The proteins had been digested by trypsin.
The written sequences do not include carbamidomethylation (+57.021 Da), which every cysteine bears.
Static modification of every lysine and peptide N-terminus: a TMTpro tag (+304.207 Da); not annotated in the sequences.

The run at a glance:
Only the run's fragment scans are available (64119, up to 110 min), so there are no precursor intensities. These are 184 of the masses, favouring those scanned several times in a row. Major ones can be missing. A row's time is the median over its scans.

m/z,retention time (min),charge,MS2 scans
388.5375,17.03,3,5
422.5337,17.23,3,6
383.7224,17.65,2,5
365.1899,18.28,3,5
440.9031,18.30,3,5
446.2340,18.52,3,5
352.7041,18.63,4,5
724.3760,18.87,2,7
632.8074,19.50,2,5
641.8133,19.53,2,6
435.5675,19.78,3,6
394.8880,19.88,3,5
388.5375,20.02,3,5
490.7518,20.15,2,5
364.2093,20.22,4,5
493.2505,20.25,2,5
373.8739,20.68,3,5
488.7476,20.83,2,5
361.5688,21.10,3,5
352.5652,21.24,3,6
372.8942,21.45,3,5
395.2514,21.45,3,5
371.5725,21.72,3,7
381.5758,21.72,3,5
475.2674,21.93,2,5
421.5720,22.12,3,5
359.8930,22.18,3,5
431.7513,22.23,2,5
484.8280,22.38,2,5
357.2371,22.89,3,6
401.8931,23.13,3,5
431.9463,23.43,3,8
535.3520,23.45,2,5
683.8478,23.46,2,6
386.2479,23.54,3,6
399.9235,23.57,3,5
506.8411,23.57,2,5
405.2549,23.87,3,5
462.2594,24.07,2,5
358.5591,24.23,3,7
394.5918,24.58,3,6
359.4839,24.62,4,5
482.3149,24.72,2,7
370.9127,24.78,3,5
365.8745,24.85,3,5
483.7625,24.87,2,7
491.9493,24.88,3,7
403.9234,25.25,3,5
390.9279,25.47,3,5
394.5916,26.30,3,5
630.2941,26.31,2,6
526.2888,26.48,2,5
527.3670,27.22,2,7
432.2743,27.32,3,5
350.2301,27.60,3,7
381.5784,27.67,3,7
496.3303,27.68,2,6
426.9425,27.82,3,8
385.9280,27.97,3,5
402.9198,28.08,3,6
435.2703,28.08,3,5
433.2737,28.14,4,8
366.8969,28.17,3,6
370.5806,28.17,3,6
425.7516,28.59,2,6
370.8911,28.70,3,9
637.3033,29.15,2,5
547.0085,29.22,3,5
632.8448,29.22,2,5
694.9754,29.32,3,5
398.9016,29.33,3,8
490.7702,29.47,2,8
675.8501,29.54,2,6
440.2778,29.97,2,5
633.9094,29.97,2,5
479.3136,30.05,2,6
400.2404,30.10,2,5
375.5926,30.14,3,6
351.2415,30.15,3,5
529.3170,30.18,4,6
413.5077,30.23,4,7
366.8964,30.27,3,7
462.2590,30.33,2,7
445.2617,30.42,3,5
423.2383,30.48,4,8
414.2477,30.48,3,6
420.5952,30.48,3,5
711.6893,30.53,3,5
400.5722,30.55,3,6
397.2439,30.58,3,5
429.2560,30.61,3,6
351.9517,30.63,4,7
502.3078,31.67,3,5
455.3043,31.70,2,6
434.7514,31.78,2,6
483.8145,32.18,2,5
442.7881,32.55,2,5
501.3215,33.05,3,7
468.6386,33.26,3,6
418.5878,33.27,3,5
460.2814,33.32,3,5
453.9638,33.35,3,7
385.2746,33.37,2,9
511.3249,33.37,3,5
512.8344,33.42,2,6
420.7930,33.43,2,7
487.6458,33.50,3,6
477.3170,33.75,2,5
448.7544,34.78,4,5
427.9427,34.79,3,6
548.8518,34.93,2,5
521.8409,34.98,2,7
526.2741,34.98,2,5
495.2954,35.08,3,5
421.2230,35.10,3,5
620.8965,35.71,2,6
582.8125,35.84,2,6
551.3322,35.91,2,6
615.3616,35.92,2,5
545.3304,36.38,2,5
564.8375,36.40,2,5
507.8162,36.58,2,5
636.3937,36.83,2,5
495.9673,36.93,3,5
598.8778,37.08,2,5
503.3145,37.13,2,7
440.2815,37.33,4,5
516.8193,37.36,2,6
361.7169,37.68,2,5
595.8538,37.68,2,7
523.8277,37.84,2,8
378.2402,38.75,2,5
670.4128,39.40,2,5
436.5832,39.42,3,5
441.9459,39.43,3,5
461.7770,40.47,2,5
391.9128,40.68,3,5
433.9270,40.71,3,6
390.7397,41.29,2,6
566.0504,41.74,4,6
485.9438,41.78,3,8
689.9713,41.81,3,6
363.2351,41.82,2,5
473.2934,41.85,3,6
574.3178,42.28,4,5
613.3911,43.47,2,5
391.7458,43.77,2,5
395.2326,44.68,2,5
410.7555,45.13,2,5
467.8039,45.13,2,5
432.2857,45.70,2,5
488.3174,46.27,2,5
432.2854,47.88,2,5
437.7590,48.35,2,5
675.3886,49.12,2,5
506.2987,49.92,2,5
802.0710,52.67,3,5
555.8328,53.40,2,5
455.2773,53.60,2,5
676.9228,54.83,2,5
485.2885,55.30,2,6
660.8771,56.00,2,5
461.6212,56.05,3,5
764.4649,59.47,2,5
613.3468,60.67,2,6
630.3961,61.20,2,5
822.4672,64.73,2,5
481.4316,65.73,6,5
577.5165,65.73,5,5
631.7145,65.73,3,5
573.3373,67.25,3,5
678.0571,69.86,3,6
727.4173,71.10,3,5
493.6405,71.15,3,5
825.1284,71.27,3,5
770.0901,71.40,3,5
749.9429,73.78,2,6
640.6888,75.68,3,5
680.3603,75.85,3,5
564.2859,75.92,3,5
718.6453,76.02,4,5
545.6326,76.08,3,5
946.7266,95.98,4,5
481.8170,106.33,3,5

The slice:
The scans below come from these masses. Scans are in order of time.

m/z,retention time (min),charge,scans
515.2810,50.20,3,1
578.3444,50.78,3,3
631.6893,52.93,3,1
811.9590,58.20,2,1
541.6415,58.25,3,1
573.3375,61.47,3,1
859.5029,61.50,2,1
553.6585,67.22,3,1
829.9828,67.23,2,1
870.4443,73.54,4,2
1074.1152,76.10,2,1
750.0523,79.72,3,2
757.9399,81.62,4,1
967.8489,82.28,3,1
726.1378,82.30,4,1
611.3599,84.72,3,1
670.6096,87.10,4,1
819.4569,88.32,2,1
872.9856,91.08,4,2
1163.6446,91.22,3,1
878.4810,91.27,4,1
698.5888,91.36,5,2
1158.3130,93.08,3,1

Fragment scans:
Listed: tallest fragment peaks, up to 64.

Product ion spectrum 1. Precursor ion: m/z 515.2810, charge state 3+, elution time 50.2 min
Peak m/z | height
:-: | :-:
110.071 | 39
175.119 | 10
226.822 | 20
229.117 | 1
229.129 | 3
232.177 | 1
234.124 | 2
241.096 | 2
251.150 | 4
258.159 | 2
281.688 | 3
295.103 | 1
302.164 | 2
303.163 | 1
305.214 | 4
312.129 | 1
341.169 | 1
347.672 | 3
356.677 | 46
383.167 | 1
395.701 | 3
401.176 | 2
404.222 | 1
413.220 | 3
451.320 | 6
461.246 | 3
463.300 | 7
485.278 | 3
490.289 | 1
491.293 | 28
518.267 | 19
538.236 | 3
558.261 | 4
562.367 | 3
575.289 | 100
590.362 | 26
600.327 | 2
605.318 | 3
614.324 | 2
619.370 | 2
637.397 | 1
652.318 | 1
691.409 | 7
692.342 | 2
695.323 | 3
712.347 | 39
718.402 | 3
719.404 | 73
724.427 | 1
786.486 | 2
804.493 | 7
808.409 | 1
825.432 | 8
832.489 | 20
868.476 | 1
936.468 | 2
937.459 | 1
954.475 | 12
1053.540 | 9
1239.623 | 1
Proposed sequence: WVEIHGGGSAAR [very strong]
Annotated peaks: 110.071 imm(H) | 175.119 y1 | 229.117 int. VE | 229.129 y2-17 | 251.150 int. IH | 305.214 tag ion | 347.672 y8-18^2+ | 356.677 y8^2+ | 404.222 y4 | 413.220 y9^2+ | 461.246 y5 | 463.300 a1 | 485.278 b5^2+ | 491.293 b1 | 518.267 y6 | 558.261 y7-17 | 562.367 a2 | 575.289 y7 | 590.362 b2 | 605.318 b9-18^2+ | 614.324 b9^2+ | 691.409 a3 | 695.323 y8-17 | 712.347 y8 | 719.404 b3 | 804.493 a4 | 808.409 y9-17 | 825.432 y9 | 832.489 b4 | 936.468 y10-18 | 954.475 y10 | 1053.540 y11

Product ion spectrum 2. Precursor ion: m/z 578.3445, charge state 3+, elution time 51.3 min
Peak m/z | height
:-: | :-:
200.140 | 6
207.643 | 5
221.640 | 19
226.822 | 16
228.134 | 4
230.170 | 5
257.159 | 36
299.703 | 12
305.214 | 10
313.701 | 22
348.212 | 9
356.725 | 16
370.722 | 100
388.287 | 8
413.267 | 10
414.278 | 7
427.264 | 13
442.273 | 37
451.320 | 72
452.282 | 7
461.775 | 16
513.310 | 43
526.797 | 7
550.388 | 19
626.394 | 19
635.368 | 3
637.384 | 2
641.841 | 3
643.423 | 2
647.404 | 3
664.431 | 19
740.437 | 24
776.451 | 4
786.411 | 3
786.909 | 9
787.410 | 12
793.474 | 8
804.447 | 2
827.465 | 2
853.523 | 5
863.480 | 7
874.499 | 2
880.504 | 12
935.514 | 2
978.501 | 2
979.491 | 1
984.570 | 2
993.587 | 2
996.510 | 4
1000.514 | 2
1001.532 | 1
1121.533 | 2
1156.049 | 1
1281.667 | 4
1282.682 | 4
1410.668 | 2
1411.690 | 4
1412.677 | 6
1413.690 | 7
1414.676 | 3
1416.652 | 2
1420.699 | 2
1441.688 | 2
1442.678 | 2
Proposed sequence: HALNISENVK [very strong]
Annotated peaks: 200.140 int. LN-28 | 221.640 b1^2+ | 228.134 int. LN | 257.159 b2^2+ | 305.214 tag ion | 313.701 b3^2+ | 370.722 b4^2+ | 414.278 a1 | 427.264 b5^2+ | 442.273 b1 | 451.320 y1 | 461.775 b6-18^2+ | 513.310 b2 | 550.388 y2 | 626.394 b3 | 647.404 y3-17 | 664.431 y3 | 740.437 b4 | 776.451 y4-17 | 793.474 y4 | 853.523 b5 | 863.480 y5-17 | 880.504 y5 | 993.587 y6

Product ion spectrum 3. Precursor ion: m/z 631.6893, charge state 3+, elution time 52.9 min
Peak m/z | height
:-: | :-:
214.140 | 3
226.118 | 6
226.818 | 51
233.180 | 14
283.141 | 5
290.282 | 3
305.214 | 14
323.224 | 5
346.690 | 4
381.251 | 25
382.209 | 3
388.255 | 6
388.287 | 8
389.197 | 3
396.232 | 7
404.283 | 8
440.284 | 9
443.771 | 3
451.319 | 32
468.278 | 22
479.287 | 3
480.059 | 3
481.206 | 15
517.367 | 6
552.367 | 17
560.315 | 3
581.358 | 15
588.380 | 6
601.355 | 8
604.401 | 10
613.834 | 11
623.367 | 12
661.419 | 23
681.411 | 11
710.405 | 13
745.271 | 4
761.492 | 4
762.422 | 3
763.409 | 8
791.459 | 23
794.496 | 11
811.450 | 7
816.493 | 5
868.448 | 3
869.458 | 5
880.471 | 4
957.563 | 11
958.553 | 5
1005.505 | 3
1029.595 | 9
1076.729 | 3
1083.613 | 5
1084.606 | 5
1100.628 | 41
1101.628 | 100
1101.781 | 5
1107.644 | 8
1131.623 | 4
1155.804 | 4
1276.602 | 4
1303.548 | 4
Proposed sequence: MNAAAQSVDIHK [strong]
Annotated peaks: 305.214 tag ion | 451.319 y1 | 588.380 y2 | 601.355 y8^2+ | 763.409 b5 | 816.493 y4

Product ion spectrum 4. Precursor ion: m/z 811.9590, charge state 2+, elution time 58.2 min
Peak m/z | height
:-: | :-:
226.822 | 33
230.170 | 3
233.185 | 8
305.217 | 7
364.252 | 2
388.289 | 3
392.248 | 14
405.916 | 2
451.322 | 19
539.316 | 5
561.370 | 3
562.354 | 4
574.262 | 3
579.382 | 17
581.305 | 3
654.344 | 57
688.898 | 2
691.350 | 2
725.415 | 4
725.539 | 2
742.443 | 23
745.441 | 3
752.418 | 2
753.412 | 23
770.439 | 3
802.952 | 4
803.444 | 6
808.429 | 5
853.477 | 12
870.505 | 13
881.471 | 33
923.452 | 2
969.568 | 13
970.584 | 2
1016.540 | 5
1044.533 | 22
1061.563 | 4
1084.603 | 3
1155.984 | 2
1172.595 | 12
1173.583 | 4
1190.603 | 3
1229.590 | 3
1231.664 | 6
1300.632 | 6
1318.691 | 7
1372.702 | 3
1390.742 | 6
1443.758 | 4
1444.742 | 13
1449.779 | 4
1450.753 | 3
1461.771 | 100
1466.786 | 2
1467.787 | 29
Proposed sequence: SFDVQYQK [strong]
Annotated peaks: 305.217 tag ion | 364.252 a1 | 392.248 b1 | 451.322 y1 | 539.316 b2 | 561.370 y2-18 | 562.354 y2-17 | 579.382 y2 | 654.344 b3 | 725.415 y3-17 | 742.443 y3 | 753.412 b4 | 802.952 prec-18^2+ | 803.444 prec-17^2+ | 853.477 y4-17 | 870.505 y4 | 881.471 b5 | 969.568 y5 | 1016.540 a6 | 1044.533 b6 | 1084.603 y6 | 1172.595 b7 | 1231.664 y7

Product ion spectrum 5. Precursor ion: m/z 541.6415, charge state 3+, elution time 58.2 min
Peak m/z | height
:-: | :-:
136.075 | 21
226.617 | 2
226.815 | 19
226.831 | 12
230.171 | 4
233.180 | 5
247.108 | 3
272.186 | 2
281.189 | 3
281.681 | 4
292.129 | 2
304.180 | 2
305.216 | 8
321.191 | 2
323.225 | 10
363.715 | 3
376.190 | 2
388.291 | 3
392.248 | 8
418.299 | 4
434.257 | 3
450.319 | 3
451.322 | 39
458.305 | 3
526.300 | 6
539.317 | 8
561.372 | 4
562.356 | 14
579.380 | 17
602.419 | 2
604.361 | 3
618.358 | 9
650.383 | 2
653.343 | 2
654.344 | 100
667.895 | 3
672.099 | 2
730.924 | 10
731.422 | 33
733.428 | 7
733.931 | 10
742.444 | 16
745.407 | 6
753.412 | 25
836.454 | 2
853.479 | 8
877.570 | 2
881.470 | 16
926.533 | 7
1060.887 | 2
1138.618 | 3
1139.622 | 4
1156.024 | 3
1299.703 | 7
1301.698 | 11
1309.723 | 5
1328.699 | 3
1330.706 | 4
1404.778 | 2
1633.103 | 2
Same neutral mass as scan 4, at another charge and at about the same time. The peaks in common include scan 4's b1, b2, b3, b4, b5, y1, y2 and y3.
Proposed sequence: SFDVQYQK [very strong]
Annotated peaks: 136.075 imm(Y) | 281.681 y2-17^2+ | 292.129 int. QY | 305.216 tag ion | 392.248 b1 | 451.322 y1 | 539.317 b2 | 561.372 y2-18 | 562.356 y2-17 | 579.380 y2 | 654.344 b3 | 742.444 y3 | 753.412 b4 | 853.479 y4-17 | 881.470 b5

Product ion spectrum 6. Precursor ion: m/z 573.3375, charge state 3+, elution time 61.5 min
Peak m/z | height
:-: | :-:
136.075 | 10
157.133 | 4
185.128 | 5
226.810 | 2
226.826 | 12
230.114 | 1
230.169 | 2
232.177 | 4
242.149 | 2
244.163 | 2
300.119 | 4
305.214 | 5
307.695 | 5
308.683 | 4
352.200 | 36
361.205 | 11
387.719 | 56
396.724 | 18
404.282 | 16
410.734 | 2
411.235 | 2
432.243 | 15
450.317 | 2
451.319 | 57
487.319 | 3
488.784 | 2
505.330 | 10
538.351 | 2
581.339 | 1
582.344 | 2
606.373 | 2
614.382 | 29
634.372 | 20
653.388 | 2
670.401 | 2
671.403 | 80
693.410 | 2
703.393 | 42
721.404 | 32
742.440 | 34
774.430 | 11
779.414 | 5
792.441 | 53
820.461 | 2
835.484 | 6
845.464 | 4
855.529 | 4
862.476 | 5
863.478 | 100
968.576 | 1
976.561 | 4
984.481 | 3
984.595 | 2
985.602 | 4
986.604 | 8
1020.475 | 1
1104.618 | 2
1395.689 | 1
Proposed sequence: VTESAALAGYK [very strong]
Annotated peaks: 136.075 imm(Y) | 157.133 int. AL-28 | 185.128 int. AL | 230.114 int. SAA | 242.149 int. LAG | 305.214 tag ion | 307.695 y2^2+ | 404.282 b1 | 451.319 y1 | 487.319 b2-18 | 505.330 b2 | 606.373 a3 | 614.382 y2 | 634.372 b3 | 671.403 y3 | 693.410 a4 | 703.393 b4-18 | 721.404 b4 | 742.440 y4 | 774.430 b5-18 | 792.441 b5 | 835.484 a6 | 845.464 b6-18 | 855.529 y5 | 863.478 b6 | 976.561 b7 | 1104.618 b9

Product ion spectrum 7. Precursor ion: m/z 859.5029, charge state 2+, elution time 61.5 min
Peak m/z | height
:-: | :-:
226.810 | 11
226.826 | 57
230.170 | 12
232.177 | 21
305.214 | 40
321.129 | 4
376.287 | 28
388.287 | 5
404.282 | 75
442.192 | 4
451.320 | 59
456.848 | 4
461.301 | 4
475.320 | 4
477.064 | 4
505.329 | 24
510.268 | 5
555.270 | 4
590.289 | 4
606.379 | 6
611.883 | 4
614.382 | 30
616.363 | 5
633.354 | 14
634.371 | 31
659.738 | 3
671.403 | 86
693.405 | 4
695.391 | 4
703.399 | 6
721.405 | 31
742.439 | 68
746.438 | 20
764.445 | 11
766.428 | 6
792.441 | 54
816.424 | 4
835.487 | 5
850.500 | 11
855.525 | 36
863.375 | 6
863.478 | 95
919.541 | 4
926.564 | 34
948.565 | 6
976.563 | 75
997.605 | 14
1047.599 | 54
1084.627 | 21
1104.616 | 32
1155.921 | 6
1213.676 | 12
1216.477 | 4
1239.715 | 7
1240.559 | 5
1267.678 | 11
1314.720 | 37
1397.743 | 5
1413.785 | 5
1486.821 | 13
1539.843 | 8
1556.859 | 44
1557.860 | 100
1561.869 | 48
Same neutral mass as scan 6, at another charge and at about the same time. Recurring here: that scan's b6, b7, b9, y1, y2, y3, y4 and y5.
Proposed sequence: VTESAALAGYK [very strong]
Annotated peaks: 305.214 tag ion | 376.287 a1 | 404.282 b1 | 451.320 y1 | 505.329 b2 | 606.379 a3 | 614.382 y2 | 616.363 b3-18 | 634.371 b3 | 671.403 y3 | 693.405 a4 | 703.399 b4-18 | 721.405 b4 | 742.439 y4 | 764.445 a5 | 792.441 b5 | 835.487 a6 | 850.500 prec-18^2+ | 855.525 y5 | 863.478 b6 | 926.564 y6 | 948.565 a7 | 976.563 b7 | 997.605 y7 | 1047.599 b8 | 1084.627 y8 | 1104.616 b9 | 1213.676 y9 | 1267.678 b10 | 1314.720 y10

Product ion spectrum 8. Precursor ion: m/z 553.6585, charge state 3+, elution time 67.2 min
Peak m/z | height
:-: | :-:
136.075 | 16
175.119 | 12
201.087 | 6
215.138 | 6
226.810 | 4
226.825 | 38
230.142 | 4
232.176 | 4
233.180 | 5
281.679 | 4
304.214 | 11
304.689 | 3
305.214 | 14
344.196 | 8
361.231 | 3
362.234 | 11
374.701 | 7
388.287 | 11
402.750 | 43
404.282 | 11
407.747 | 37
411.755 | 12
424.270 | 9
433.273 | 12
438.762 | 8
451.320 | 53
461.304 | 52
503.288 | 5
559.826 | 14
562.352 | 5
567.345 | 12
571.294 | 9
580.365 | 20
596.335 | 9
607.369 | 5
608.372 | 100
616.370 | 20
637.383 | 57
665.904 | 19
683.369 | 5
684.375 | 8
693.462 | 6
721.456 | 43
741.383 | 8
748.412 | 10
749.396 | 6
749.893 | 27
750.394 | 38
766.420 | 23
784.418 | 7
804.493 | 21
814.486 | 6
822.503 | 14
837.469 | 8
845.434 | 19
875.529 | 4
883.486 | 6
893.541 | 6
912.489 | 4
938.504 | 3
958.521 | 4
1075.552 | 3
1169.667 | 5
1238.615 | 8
Proposed sequence: GVFLTAEGEK [very strong]
Annotated peaks: 201.087 int. AE | 215.138 int. LT | 281.679 y2-18^2+ | 305.214 tag ion | 362.234 b1 | 451.320 y1 | 461.304 b2 | 562.352 y2-18 | 580.365 y2 | 608.372 b3 | 637.383 y3 | 693.462 a4 | 721.456 b4 | 748.412 y4-18 | 749.396 y4-17 | 766.420 y4 | 804.493 b5-18 | 822.503 b5 | 837.469 y5 | 875.529 b6-18 | 893.541 b6 | 938.504 y6
Looks chimeric with: AGYSTVVLIEGPDKR (4+), giving 175.119 y1 | 433.273 b2 | 596.335 b3 | 683.369 b4 | 784.418 b5 | 883.486 b6

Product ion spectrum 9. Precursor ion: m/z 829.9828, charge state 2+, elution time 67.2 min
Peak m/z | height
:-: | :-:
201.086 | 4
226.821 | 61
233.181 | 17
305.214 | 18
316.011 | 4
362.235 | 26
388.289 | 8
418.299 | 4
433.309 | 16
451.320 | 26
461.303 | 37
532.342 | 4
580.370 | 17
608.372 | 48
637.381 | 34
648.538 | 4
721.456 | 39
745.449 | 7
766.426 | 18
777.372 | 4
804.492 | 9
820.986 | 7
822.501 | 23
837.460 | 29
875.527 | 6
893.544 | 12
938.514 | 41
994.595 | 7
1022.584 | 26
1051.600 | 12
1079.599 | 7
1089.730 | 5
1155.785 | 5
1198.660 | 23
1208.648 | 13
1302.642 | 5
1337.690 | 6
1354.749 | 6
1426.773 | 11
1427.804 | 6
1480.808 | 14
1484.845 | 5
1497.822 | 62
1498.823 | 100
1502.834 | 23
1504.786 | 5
Same neutral mass as scan 8, in a different charge state and at about the same time. The peaks in common include that scan's b5, b6, y1, y2, y3, y4, y5 and y6.
Proposed sequence: GVFLTAEGEK [very strong]
Annotated peaks: 201.086 int. AE | 305.214 tag ion | 362.235 b1 | 433.309 a2 | 451.320 y1 | 461.303 b2 | 580.370 y2 | 608.372 b3 | 637.381 y3 | 721.456 b4 | 766.426 y4 | 804.492 b5-18 | 820.986 prec-18^2+ | 822.501 b5 | 837.460 y5 | 875.527 b6-18 | 893.544 b6 | 938.514 y6 | 994.595 a7 | 1022.584 b7 | 1051.600 y7 | 1079.599 b8 | 1198.660 y8 | 1208.648 b9

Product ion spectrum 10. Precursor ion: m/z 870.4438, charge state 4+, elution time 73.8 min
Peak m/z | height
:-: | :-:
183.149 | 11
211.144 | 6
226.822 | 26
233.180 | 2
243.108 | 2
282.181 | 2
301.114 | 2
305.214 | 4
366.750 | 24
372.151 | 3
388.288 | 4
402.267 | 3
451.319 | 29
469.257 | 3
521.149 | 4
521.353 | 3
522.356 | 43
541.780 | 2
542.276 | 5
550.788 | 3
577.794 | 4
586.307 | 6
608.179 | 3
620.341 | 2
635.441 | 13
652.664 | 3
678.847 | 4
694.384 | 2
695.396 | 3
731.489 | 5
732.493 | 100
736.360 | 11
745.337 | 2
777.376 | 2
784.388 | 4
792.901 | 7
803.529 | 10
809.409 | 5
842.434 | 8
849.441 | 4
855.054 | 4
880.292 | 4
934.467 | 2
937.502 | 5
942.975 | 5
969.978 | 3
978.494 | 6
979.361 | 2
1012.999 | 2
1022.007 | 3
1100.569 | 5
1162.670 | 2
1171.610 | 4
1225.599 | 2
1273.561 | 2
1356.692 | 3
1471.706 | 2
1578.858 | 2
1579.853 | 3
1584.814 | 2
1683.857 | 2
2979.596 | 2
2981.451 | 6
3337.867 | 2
Proposed sequence: unassigned

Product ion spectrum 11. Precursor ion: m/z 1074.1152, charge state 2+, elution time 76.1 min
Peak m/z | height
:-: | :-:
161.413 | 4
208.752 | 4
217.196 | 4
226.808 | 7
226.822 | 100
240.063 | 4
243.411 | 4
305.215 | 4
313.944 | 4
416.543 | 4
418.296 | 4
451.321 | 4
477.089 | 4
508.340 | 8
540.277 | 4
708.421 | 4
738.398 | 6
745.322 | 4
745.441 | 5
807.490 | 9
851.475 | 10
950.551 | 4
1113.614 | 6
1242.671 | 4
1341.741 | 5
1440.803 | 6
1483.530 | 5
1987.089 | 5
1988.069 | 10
Proposed sequence: TSSTGLVYQVVEAGK [very strong]
Annotated peaks: 305.215 tag ion | 451.321 y1 | 508.340 y2 | 708.421 y4 | 738.398 b5 | 807.490 y5 | 851.475 b6 | 950.551 b7 | 1113.614 b8

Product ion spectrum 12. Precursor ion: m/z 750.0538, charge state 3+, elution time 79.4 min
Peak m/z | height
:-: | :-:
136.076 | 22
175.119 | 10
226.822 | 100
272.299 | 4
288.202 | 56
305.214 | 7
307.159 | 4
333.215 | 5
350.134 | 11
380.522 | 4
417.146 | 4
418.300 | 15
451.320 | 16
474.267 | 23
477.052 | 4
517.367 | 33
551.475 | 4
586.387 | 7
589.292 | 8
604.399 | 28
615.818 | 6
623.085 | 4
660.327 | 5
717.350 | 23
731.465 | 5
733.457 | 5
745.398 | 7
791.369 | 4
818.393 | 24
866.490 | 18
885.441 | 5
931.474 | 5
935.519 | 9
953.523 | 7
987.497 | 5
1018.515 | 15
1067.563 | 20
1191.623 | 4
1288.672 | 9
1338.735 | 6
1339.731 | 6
Proposed sequence: LVSFDSNYSLTGAN[+0.9840]ADIR [very strong]
Annotated peaks: 136.076 imm(Y) | 175.119 y1 | 288.202 y2 | 305.214 tag ion | 350.134 int. SFD | 418.300 b1 | 474.267 y4 | 517.367 b2 | 586.387 b3-18 | 589.292 y5 | 604.399 b3 | 660.327 y6 | 717.350 y7 | 733.457 b4-18 | 818.393 y8 | 866.490 b5 | 931.474 y9 | 935.519 b6-18 | 953.523 b6 | 1018.515 y10 | 1067.563 b7

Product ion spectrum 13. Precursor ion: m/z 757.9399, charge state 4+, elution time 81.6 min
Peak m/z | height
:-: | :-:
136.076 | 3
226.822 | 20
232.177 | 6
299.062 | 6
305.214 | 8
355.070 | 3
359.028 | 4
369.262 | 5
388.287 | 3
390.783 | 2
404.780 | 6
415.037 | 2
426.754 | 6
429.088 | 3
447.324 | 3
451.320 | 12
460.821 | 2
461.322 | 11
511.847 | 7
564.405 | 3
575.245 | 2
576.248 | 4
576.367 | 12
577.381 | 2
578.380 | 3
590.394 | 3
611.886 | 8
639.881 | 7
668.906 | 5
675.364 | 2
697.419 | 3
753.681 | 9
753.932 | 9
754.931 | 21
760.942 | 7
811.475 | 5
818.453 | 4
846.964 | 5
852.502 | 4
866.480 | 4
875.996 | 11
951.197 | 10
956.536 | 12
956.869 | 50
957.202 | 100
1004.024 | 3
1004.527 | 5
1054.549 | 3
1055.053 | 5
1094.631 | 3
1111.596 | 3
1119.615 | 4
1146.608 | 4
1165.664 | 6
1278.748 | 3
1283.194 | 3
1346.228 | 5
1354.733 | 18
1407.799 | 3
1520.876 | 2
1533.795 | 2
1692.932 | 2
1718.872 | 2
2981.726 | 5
Proposed sequence: KALTEANGDIELAIENMRK [very strong]
Annotated peaks: 305.214 tag ion | 369.262 b1^2+ | 404.780 b2^2+ | 426.754 y4^2+ | 451.320 y1 | 461.322 b3^2+ | 511.847 b4^2+ | 576.367 b5^2+ | 590.394 y2-17 | 611.886 b6^2+ | 639.881 y8^2+ | 668.906 b7^2+ | 697.419 b8^2+ | 753.681 prec-17^4+ | 753.932 prec-17^4+ isotope | 754.931 b9^2+ | 760.942 y10^2+ | 811.475 b10^2+ | 818.453 y11^2+ | 846.964 y12^2+ | 852.502 y4 | 875.996 b11^2+ | 1004.024 y15^2+ | 1004.527 y15^2+ isotope | 1054.549 y16^2+ | 1055.053 y16^2+ isotope | 1094.631 y6 | 1146.608 y18^2+ | 1165.664 y7 | 1278.748 y8 | 1407.799 y9 | 1520.876 y10 | 1692.932 y12

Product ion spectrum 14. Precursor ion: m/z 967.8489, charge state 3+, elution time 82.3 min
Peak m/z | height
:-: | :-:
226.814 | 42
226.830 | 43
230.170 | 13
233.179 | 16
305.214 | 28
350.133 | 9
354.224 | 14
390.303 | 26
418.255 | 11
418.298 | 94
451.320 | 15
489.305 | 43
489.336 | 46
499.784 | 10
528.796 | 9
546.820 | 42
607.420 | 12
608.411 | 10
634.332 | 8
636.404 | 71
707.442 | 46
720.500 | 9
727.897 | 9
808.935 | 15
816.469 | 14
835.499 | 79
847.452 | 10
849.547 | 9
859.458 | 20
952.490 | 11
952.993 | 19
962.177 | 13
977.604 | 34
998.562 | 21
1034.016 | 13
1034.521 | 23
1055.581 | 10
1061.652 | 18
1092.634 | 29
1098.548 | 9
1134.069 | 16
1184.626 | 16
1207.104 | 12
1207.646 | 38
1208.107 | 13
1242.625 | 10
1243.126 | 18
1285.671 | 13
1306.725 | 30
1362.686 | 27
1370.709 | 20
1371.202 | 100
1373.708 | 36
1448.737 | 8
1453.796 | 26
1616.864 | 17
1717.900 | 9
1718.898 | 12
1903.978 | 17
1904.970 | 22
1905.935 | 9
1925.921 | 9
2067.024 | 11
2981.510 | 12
Proposed sequence: LAFAQYGETYFVDDQEIKR [very strong]
Annotated peaks: 305.214 tag ion | 350.133 int. YGE | 390.303 a1 | 418.298 b1 | 489.305 y5^2+ | 489.336 b2 | 546.820 y6^2+ | 607.420 y2 | 608.411 a3 | 636.404 b3 | 707.442 b4 | 720.500 y3 | 808.935 y10^2+ | 835.499 b5 | 849.547 y4 | 859.458 y11^2+ | 952.490 y13^2+ | 952.993 y13^2+ isotope | 962.177 prec-17^3+ | 977.604 y5 | 998.562 b6 | 1034.016 y14^2+ | 1034.521 y14^2+ isotope | 1055.581 b7 | 1092.634 y6 | 1184.626 b8 | 1207.104 y17^2+ | 1242.625 y18^2+ | 1243.126 y18^2+ isotope | 1285.671 b9 | 1306.725 y8 | 1448.737 b10 | 1453.796 y9 | 1616.864 y10 | 1717.900 y11 | 1718.898 y11 isotope | 1903.978 y13 | 1904.970 y13 isotope | 2067.024 y14

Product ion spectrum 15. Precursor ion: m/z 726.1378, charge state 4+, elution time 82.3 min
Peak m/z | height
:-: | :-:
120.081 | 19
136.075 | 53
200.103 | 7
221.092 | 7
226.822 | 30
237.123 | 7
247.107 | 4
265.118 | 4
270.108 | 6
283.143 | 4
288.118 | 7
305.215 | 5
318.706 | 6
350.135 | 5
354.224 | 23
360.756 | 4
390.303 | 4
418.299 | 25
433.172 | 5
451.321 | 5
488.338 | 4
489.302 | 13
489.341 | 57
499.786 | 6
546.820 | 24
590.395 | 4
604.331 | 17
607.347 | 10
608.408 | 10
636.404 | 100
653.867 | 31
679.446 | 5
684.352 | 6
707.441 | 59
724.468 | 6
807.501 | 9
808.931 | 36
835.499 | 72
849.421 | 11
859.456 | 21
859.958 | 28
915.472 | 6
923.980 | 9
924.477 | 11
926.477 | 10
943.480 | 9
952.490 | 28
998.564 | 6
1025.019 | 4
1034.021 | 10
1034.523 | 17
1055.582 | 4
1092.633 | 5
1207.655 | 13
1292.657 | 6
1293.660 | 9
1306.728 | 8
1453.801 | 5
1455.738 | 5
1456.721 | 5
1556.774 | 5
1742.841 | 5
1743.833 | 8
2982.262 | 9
Same neutral mass as scan 14, in a different charge state and at about the same time. Recurring here: scan 14's y6, y6^2+, y8, y9, y10^2+, y11^2+, y13^2+ and y14^2+.
Proposed sequence: LAFAQYGETYFVDDQEIKR [very strong]
Annotated peaks: 120.081 imm(F) | 136.075 imm(Y) | 200.103 int. AQ | 221.092 int. YG | 237.123 int. TY-28 | 247.107 int. TY-18 | 265.118 int. TY | 270.108 int. GET-18 | 288.118 int. GET | 305.215 tag ion | 350.135 int. YGE | 360.756 y3^2+ | 390.303 a1 | 418.299 b1 | 489.302 y5^2+ | 489.341 b2 | 546.820 y6^2+ | 590.395 y2-17 | 604.331 y7^2+ | 608.408 a3 | 636.404 b3 | 653.867 y8^2+ | 679.446 a4 | 707.441 b4 | 807.501 a5 | 808.931 y10^2+ | 835.499 b5 | 859.456 y11^2+ | 859.958 y11^2+ isotope | 915.472 y12-17^2+ | 923.980 y12^2+ | 924.477 y12^2+ isotope | 943.480 y13-18^2+ | 952.490 y13^2+ | 998.564 b6 | 1025.019 y14-18^2+ | 1034.021 y14^2+ | 1034.523 y14^2+ isotope | 1055.582 b7 | 1092.633 y6 | 1207.655 y7 | 1306.728 y8 | 1453.801 y9

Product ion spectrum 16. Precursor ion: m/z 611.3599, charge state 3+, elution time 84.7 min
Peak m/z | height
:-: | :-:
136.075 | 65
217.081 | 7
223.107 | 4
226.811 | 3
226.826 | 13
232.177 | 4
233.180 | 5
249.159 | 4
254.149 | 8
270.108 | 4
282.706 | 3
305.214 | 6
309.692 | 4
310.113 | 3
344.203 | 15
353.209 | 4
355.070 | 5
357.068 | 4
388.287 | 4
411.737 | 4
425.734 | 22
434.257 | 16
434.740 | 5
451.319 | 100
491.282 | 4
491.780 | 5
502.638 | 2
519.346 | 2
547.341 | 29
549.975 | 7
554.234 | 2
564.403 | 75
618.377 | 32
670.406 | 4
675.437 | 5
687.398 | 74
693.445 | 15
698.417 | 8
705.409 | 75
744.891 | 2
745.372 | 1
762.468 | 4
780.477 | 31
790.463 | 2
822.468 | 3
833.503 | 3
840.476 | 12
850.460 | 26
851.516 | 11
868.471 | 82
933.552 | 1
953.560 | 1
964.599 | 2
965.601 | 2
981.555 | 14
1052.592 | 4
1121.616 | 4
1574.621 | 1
Proposed sequence: EIASYLASELK [very strong]
Annotated peaks: 136.075 imm(Y) | 217.081 int. SE | 282.706 y2^2+ | 305.214 tag ion | 434.257 b1 | 451.319 y1 | 519.346 a2 | 547.341 b2 | 564.403 y2 | 618.377 b3 | 675.437 y3-18 | 687.398 b4-18 | 693.445 y3 | 705.409 b4 | 762.468 y4-18 | 780.477 y4 | 833.503 y5-18 | 840.476 a5 | 850.460 b5-18 | 851.516 y5 | 868.471 b5 | 953.560 a6 | 964.599 y6 | 965.601 y6 isotope | 981.555 b6 | 1052.592 b7 | 1121.616 b8-18

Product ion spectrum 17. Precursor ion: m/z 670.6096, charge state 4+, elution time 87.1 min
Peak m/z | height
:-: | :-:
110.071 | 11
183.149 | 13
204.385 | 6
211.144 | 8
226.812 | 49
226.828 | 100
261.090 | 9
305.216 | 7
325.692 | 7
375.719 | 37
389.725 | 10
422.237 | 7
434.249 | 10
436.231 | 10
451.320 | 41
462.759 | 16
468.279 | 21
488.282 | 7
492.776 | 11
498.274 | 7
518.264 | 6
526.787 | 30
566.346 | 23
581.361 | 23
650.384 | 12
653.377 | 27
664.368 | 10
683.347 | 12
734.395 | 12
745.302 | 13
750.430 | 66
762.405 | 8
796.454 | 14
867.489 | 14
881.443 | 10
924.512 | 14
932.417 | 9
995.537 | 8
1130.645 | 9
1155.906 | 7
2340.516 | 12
Proposed sequence: YLSQAGAGLMELDYLPSDK [very strong]
Annotated peaks: 183.149 int. LP-28 | 211.144 int. LP | 261.090 int. ME | 305.216 tag ion | 375.719 y4^2+ | 451.320 y1 | 468.279 b1 | 566.346 y2 | 581.361 b2 | 650.384 b3-18 | 653.377 y3 | 750.430 y4 | 796.454 b4 | 867.489 b5 | 924.512 b6

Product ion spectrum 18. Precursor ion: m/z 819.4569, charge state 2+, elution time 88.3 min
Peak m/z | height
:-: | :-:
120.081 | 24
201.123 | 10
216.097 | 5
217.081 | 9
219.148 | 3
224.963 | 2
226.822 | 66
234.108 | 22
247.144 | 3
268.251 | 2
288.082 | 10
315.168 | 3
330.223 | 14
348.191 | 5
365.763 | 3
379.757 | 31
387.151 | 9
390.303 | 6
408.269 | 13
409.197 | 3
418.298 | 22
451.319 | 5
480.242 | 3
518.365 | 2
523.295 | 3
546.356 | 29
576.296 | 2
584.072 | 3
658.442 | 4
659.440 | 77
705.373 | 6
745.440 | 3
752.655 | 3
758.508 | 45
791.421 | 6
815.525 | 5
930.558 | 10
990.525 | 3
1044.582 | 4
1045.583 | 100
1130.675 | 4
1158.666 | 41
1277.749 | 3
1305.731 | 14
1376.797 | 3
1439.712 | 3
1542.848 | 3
Proposed sequence: IQLVGDDLFVTN [very strong]
Annotated peaks: 120.081 imm(F) | 201.123 int. VT | 216.097 y2-18 | 217.081 y2-17 | 219.148 int. FV-28 | 234.108 y2 | 247.144 int. FV | 288.082 int. GDD | 315.168 y3-18 | 348.191 int. FVT | 387.151 int. VGDD | 390.303 a1 | 418.298 b1 | 480.242 y4 | 518.365 a2 | 546.356 b2 | 576.296 y5-17 | 659.440 b3 | 758.508 b4 | 815.525 b5 | 930.558 b6 | 1045.583 b7 | 1130.675 a8 | 1158.666 b8 | 1305.731 b9

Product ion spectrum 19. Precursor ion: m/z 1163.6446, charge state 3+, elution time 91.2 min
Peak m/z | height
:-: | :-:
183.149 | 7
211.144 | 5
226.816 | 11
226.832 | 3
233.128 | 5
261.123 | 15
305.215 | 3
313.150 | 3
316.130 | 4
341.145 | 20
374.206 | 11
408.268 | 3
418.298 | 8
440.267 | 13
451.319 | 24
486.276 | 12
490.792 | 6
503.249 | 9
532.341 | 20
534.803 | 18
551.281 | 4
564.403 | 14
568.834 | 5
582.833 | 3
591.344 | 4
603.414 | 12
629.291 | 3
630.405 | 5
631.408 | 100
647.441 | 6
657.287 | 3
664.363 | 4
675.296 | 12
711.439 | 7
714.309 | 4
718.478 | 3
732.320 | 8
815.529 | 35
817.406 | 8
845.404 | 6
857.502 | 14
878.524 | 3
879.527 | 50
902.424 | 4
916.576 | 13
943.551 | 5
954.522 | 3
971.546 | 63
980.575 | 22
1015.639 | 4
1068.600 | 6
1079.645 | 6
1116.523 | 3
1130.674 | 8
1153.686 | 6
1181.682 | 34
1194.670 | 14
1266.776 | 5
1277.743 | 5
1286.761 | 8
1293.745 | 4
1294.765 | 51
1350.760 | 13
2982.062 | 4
Proposed sequence: LNVPENPIIPYIEGDGIGVDVTPAM[+15.9949]LK [very strong]
Annotated peaks: 183.149 int. PI-28 | 211.144 int. PI | 233.128 int. PY-28 | 261.123 int. PY | 305.215 tag ion | 316.130 int. PAM[+15.9949] | 341.145 int. PEN | 374.206 int. IPY | 408.268 y5-64^2+ | 418.298 b1 | 440.267 y5^2+ | 451.319 y1 | 490.792 y6^2+ | 503.249 int. PYIE | 532.341 b2 | 551.281 int. PENPI | 564.403 y2 | 603.414 a3 | 631.408 b3 | 647.441 y3-64 | 664.363 int. PENPII | 675.296 int. PYIEGD | 711.439 y3 | 718.478 y4-64 | 815.529 y5-64 | 857.502 b5 | 879.527 y5 | 916.576 y6-64 | 943.551 a6 | 954.522 b6-17 | 971.546 b6 | 980.575 y6 | 1015.639 y7-64 | 1068.600 b7 | 1079.645 y7 | 1130.674 y8-64 | 1153.686 a8 | 1181.682 b8 | 1194.670 y8 | 1266.776 a9 | 1277.743 b9-17 | 1286.761 y10-64 | 1293.745 y9 | 1294.765 b9 | 1350.760 y10

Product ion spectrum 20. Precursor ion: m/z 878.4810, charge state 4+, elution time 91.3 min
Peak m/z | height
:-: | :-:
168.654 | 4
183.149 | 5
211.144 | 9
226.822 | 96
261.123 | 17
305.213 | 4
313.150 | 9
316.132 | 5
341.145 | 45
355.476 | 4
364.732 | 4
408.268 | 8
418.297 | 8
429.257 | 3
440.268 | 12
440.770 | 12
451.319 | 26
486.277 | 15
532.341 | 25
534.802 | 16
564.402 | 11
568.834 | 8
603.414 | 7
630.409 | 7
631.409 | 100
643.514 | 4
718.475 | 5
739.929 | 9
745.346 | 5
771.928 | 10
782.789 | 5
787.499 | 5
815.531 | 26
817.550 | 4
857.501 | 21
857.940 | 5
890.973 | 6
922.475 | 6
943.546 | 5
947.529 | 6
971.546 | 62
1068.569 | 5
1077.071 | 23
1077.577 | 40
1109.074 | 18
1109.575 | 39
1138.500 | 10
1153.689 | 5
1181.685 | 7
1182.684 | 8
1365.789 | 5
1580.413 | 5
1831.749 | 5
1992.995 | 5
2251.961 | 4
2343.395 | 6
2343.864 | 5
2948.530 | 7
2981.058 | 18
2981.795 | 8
Proposed sequence: LNVPENPIIPYIEGDGIGVDVTPAM[+15.9949]LK with a sodium ion in place of a proton (+21.982 Da); the site is not settled [weak]
Annotated peaks: 305.213 tag ion | 316.132 int. PAM[+15.9949] | 341.145 int. PEN | 408.268 y5-64^2+ | 418.297 b1 | 440.268 y5^2+ | 440.770 y5^2+ isotope | 451.319 y1 | 532.341 b2 | 564.402 y2 | 603.414 a3 | 631.409 b3 | 718.475 y4-64 | 815.531 y5-64 | 857.501 b5 | 922.475 y15^2+ | 943.546 a6 | 971.546 b6 | 1077.071 y18-64^2+ | 1077.577 y18-64^2+ isotope | 1109.074 y18^2+ | 1109.575 y18^2+ isotope | 1153.689 a8 | 1181.685 b8 | 1182.684 b8 isotope

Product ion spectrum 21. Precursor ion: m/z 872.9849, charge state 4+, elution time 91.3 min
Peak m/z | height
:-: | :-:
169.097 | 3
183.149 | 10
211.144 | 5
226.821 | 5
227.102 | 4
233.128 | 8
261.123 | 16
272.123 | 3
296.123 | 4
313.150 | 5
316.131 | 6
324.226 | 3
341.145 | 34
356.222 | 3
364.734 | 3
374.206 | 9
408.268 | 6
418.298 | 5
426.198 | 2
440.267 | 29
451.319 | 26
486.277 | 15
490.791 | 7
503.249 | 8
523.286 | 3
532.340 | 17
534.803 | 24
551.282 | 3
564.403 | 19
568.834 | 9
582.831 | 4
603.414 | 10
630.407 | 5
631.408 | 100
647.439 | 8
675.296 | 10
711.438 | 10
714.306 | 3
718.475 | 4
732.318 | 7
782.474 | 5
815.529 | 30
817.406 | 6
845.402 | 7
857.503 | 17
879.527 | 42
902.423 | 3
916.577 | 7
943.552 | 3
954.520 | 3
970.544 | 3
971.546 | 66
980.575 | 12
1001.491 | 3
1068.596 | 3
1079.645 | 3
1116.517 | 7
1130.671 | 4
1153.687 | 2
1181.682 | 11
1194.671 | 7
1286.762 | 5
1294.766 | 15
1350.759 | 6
The same neutral mass as scan 19, at another charge and at about the same time. Shared peaks include scan 19's y3, y5, y5^2+, y6, y6^2+, y7, y8 and y10.
Proposed sequence: LNVPENPIIPYIEGDGIGVDVTPAM[+15.9949]LK [very strong]
Annotated peaks: 169.097 int. PA | 183.149 int. PI-28 | 211.144 int. PI | 227.102 int. PE | 233.128 int. PY-28 | 261.123 int. PY | 272.123 int. GVD | 316.131 int. PAM[+15.9949] | 324.226 y3-64^2+ | 341.145 int. PEN | 356.222 y3^2+ | 374.206 int. IPY | 408.268 y5-64^2+ | 418.298 b1 | 440.267 y5^2+ | 451.319 y1 | 490.791 y6^2+ | 503.249 int. PYIE | 532.340 b2 | 551.282 int. PENPI | 564.403 y2 | 603.414 a3 | 631.408 b3 | 647.439 y3-64 | 675.296 int. PYIEGD | 711.438 y3 | 718.475 y4-64 | 782.474 y4 | 815.529 y5-64 | 857.503 b5 | 879.527 y5 | 916.577 y6-64 | 943.552 a6 | 954.520 b6-17 | 971.546 b6 | 980.575 y6 | 1068.596 b7 | 1079.645 y7 | 1130.671 y8-64 | 1153.687 a8 | 1181.682 b8 | 1194.671 y8 | 1286.762 y10-64 | 1294.766 b9 | 1350.759 y10

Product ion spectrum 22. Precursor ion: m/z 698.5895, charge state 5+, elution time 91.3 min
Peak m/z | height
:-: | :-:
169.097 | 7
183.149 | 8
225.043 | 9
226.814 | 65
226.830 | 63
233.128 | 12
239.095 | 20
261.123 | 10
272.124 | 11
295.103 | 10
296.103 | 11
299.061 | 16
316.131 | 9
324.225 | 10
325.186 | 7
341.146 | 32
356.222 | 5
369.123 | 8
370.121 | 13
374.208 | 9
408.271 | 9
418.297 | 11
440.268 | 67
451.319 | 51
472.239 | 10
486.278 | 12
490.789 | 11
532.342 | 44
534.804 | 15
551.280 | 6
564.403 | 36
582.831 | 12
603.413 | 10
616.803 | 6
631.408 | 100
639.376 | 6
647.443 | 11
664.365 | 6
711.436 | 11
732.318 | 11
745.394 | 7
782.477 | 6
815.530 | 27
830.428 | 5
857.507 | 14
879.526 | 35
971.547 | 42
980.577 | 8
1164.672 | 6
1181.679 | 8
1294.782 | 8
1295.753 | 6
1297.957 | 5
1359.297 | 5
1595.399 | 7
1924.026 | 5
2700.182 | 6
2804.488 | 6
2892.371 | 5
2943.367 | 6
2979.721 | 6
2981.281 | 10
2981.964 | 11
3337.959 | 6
Same neutral mass as scan 21, at another charge and at about the same time. The peaks in common include that scan's y2, y3, y3^2+, y4, y5, y5^2+, y6 and y6^2+.
Proposed sequence: LNVPENPIIPYIEGDGIGVDVTPAM[+15.9949]LK [very strong]
Annotated peaks: 169.097 int. PA | 233.128 int. PY-28 | 261.123 int. PY | 272.124 int. GVD | 316.131 int. PAM[+15.9949] | 324.225 y3-64^2+ | 325.186 int. NPI | 341.146 int. PEN | 356.222 y3^2+ | 374.208 int. IPY | 408.271 y5-64^2+ | 418.297 b1 | 440.268 y5^2+ | 451.319 y1 | 490.789 y6^2+ | 532.342 b2 | 551.280 int. PENPI | 564.403 y2 | 603.413 a3 | 631.408 b3 | 647.443 y3-64 | 664.365 int. PENPII | 711.436 y3 | 782.477 y4 | 815.530 y5-64 | 857.507 b5 | 879.526 y5 | 971.547 b6 | 980.577 y6 | 1181.679 b8 | 1294.782 b9

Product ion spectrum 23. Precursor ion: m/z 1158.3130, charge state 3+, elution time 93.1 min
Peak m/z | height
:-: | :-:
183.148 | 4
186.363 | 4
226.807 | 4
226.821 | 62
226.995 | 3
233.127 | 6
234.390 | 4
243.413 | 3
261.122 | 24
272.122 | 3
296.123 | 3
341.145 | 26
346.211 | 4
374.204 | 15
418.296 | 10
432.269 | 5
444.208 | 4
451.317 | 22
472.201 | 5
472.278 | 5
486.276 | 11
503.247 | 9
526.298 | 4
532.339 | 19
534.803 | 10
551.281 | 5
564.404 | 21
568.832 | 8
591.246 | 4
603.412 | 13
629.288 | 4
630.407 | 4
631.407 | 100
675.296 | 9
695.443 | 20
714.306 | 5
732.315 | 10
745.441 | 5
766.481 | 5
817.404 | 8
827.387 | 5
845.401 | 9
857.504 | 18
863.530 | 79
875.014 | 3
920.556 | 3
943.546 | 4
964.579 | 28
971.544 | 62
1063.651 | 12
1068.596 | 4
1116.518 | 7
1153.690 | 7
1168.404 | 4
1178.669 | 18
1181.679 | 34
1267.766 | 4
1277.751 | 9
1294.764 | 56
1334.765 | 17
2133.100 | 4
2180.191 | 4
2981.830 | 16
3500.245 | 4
Relative to scan 21, the neutral mass is about 15.99 Da lighter. Shared peaks include that scan's b3, b5, b6, b7, b8, b9, y1 and y2. Moved by the same mass, divided by the ion's charge: scan 21's y3 to 695.443, y4 to 766.481, y5 to 863.530, y5^2+ to 432.269, y6 to 964.579.
Proposed sequence: LNVPENPIIPYIEGDGIGVDVTPAMLK [very strong]
Annotated peaks: 233.127 int. PY-28 | 261.122 int. PY | 272.122 int. GVD | 341.145 int. PEN | 374.204 int. IPY | 418.296 b1 | 432.269 y5^2+ | 451.317 y1 | 503.247 int. PYIE | 532.339 b2 | 551.281 int. PENPI | 564.404 y2 | 603.412 a3 | 631.407 b3 | 675.296 int. PYIEGD | 695.443 y3 | 766.481 y4 | 857.504 b5 | 863.530 y5 | 943.546 a6 | 964.579 y6 | 971.544 b6 | 1063.651 y7 | 1068.596 b7 | 1153.690 a8 | 1178.669 y8 | 1181.679 b8 | 1277.751 y9 | 1294.764 b9 | 1334.765 y10

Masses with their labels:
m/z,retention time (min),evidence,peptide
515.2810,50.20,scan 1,WVEIHGGGSAAR
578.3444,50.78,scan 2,HALNISENVK
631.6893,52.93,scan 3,MNAAAQSVDIHK
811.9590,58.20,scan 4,SFDVQYQK
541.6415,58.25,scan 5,SFDVQYQK
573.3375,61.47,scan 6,VTESAALAGYK
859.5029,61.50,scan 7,VTESAALAGYK
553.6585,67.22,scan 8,GVFLTAEGEK
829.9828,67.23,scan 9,GVFLTAEGEK
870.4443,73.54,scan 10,no label
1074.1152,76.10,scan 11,TSSTGLVYQVVEAGK
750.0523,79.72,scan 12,LVSFDSNYSLTGAN[+0.9840]ADIR
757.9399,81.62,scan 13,KALTEANGDIELAIENMRK
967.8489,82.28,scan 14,LAFAQYGETYFVDDQEIKR
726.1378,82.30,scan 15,LAFAQYGETYFVDDQEIKR
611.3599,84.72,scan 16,EIASYLASELK
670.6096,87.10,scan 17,YLSQAGAGLMELDYLPSDK
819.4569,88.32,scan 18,IQLVGDDLFVTN
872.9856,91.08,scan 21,LNVPENPIIPYIEGDGIGVDVTPAM[+15.9949]LK
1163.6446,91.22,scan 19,LNVPENPIIPYIEGDGIGVDVTPAM[+15.9949]LK
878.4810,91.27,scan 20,LNVPENPIIPYIEGDGIGVDVTPAM[+15.9949]LK + a sodium ion in place of a proton (+21.982 Da) (site open) (only a guess)
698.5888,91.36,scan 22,LNVPENPIIPYIEGDGIGVDVTPAM[+15.9949]LK
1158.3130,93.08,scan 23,LNVPENPIIPYIEGDGIGVDVTPAMLK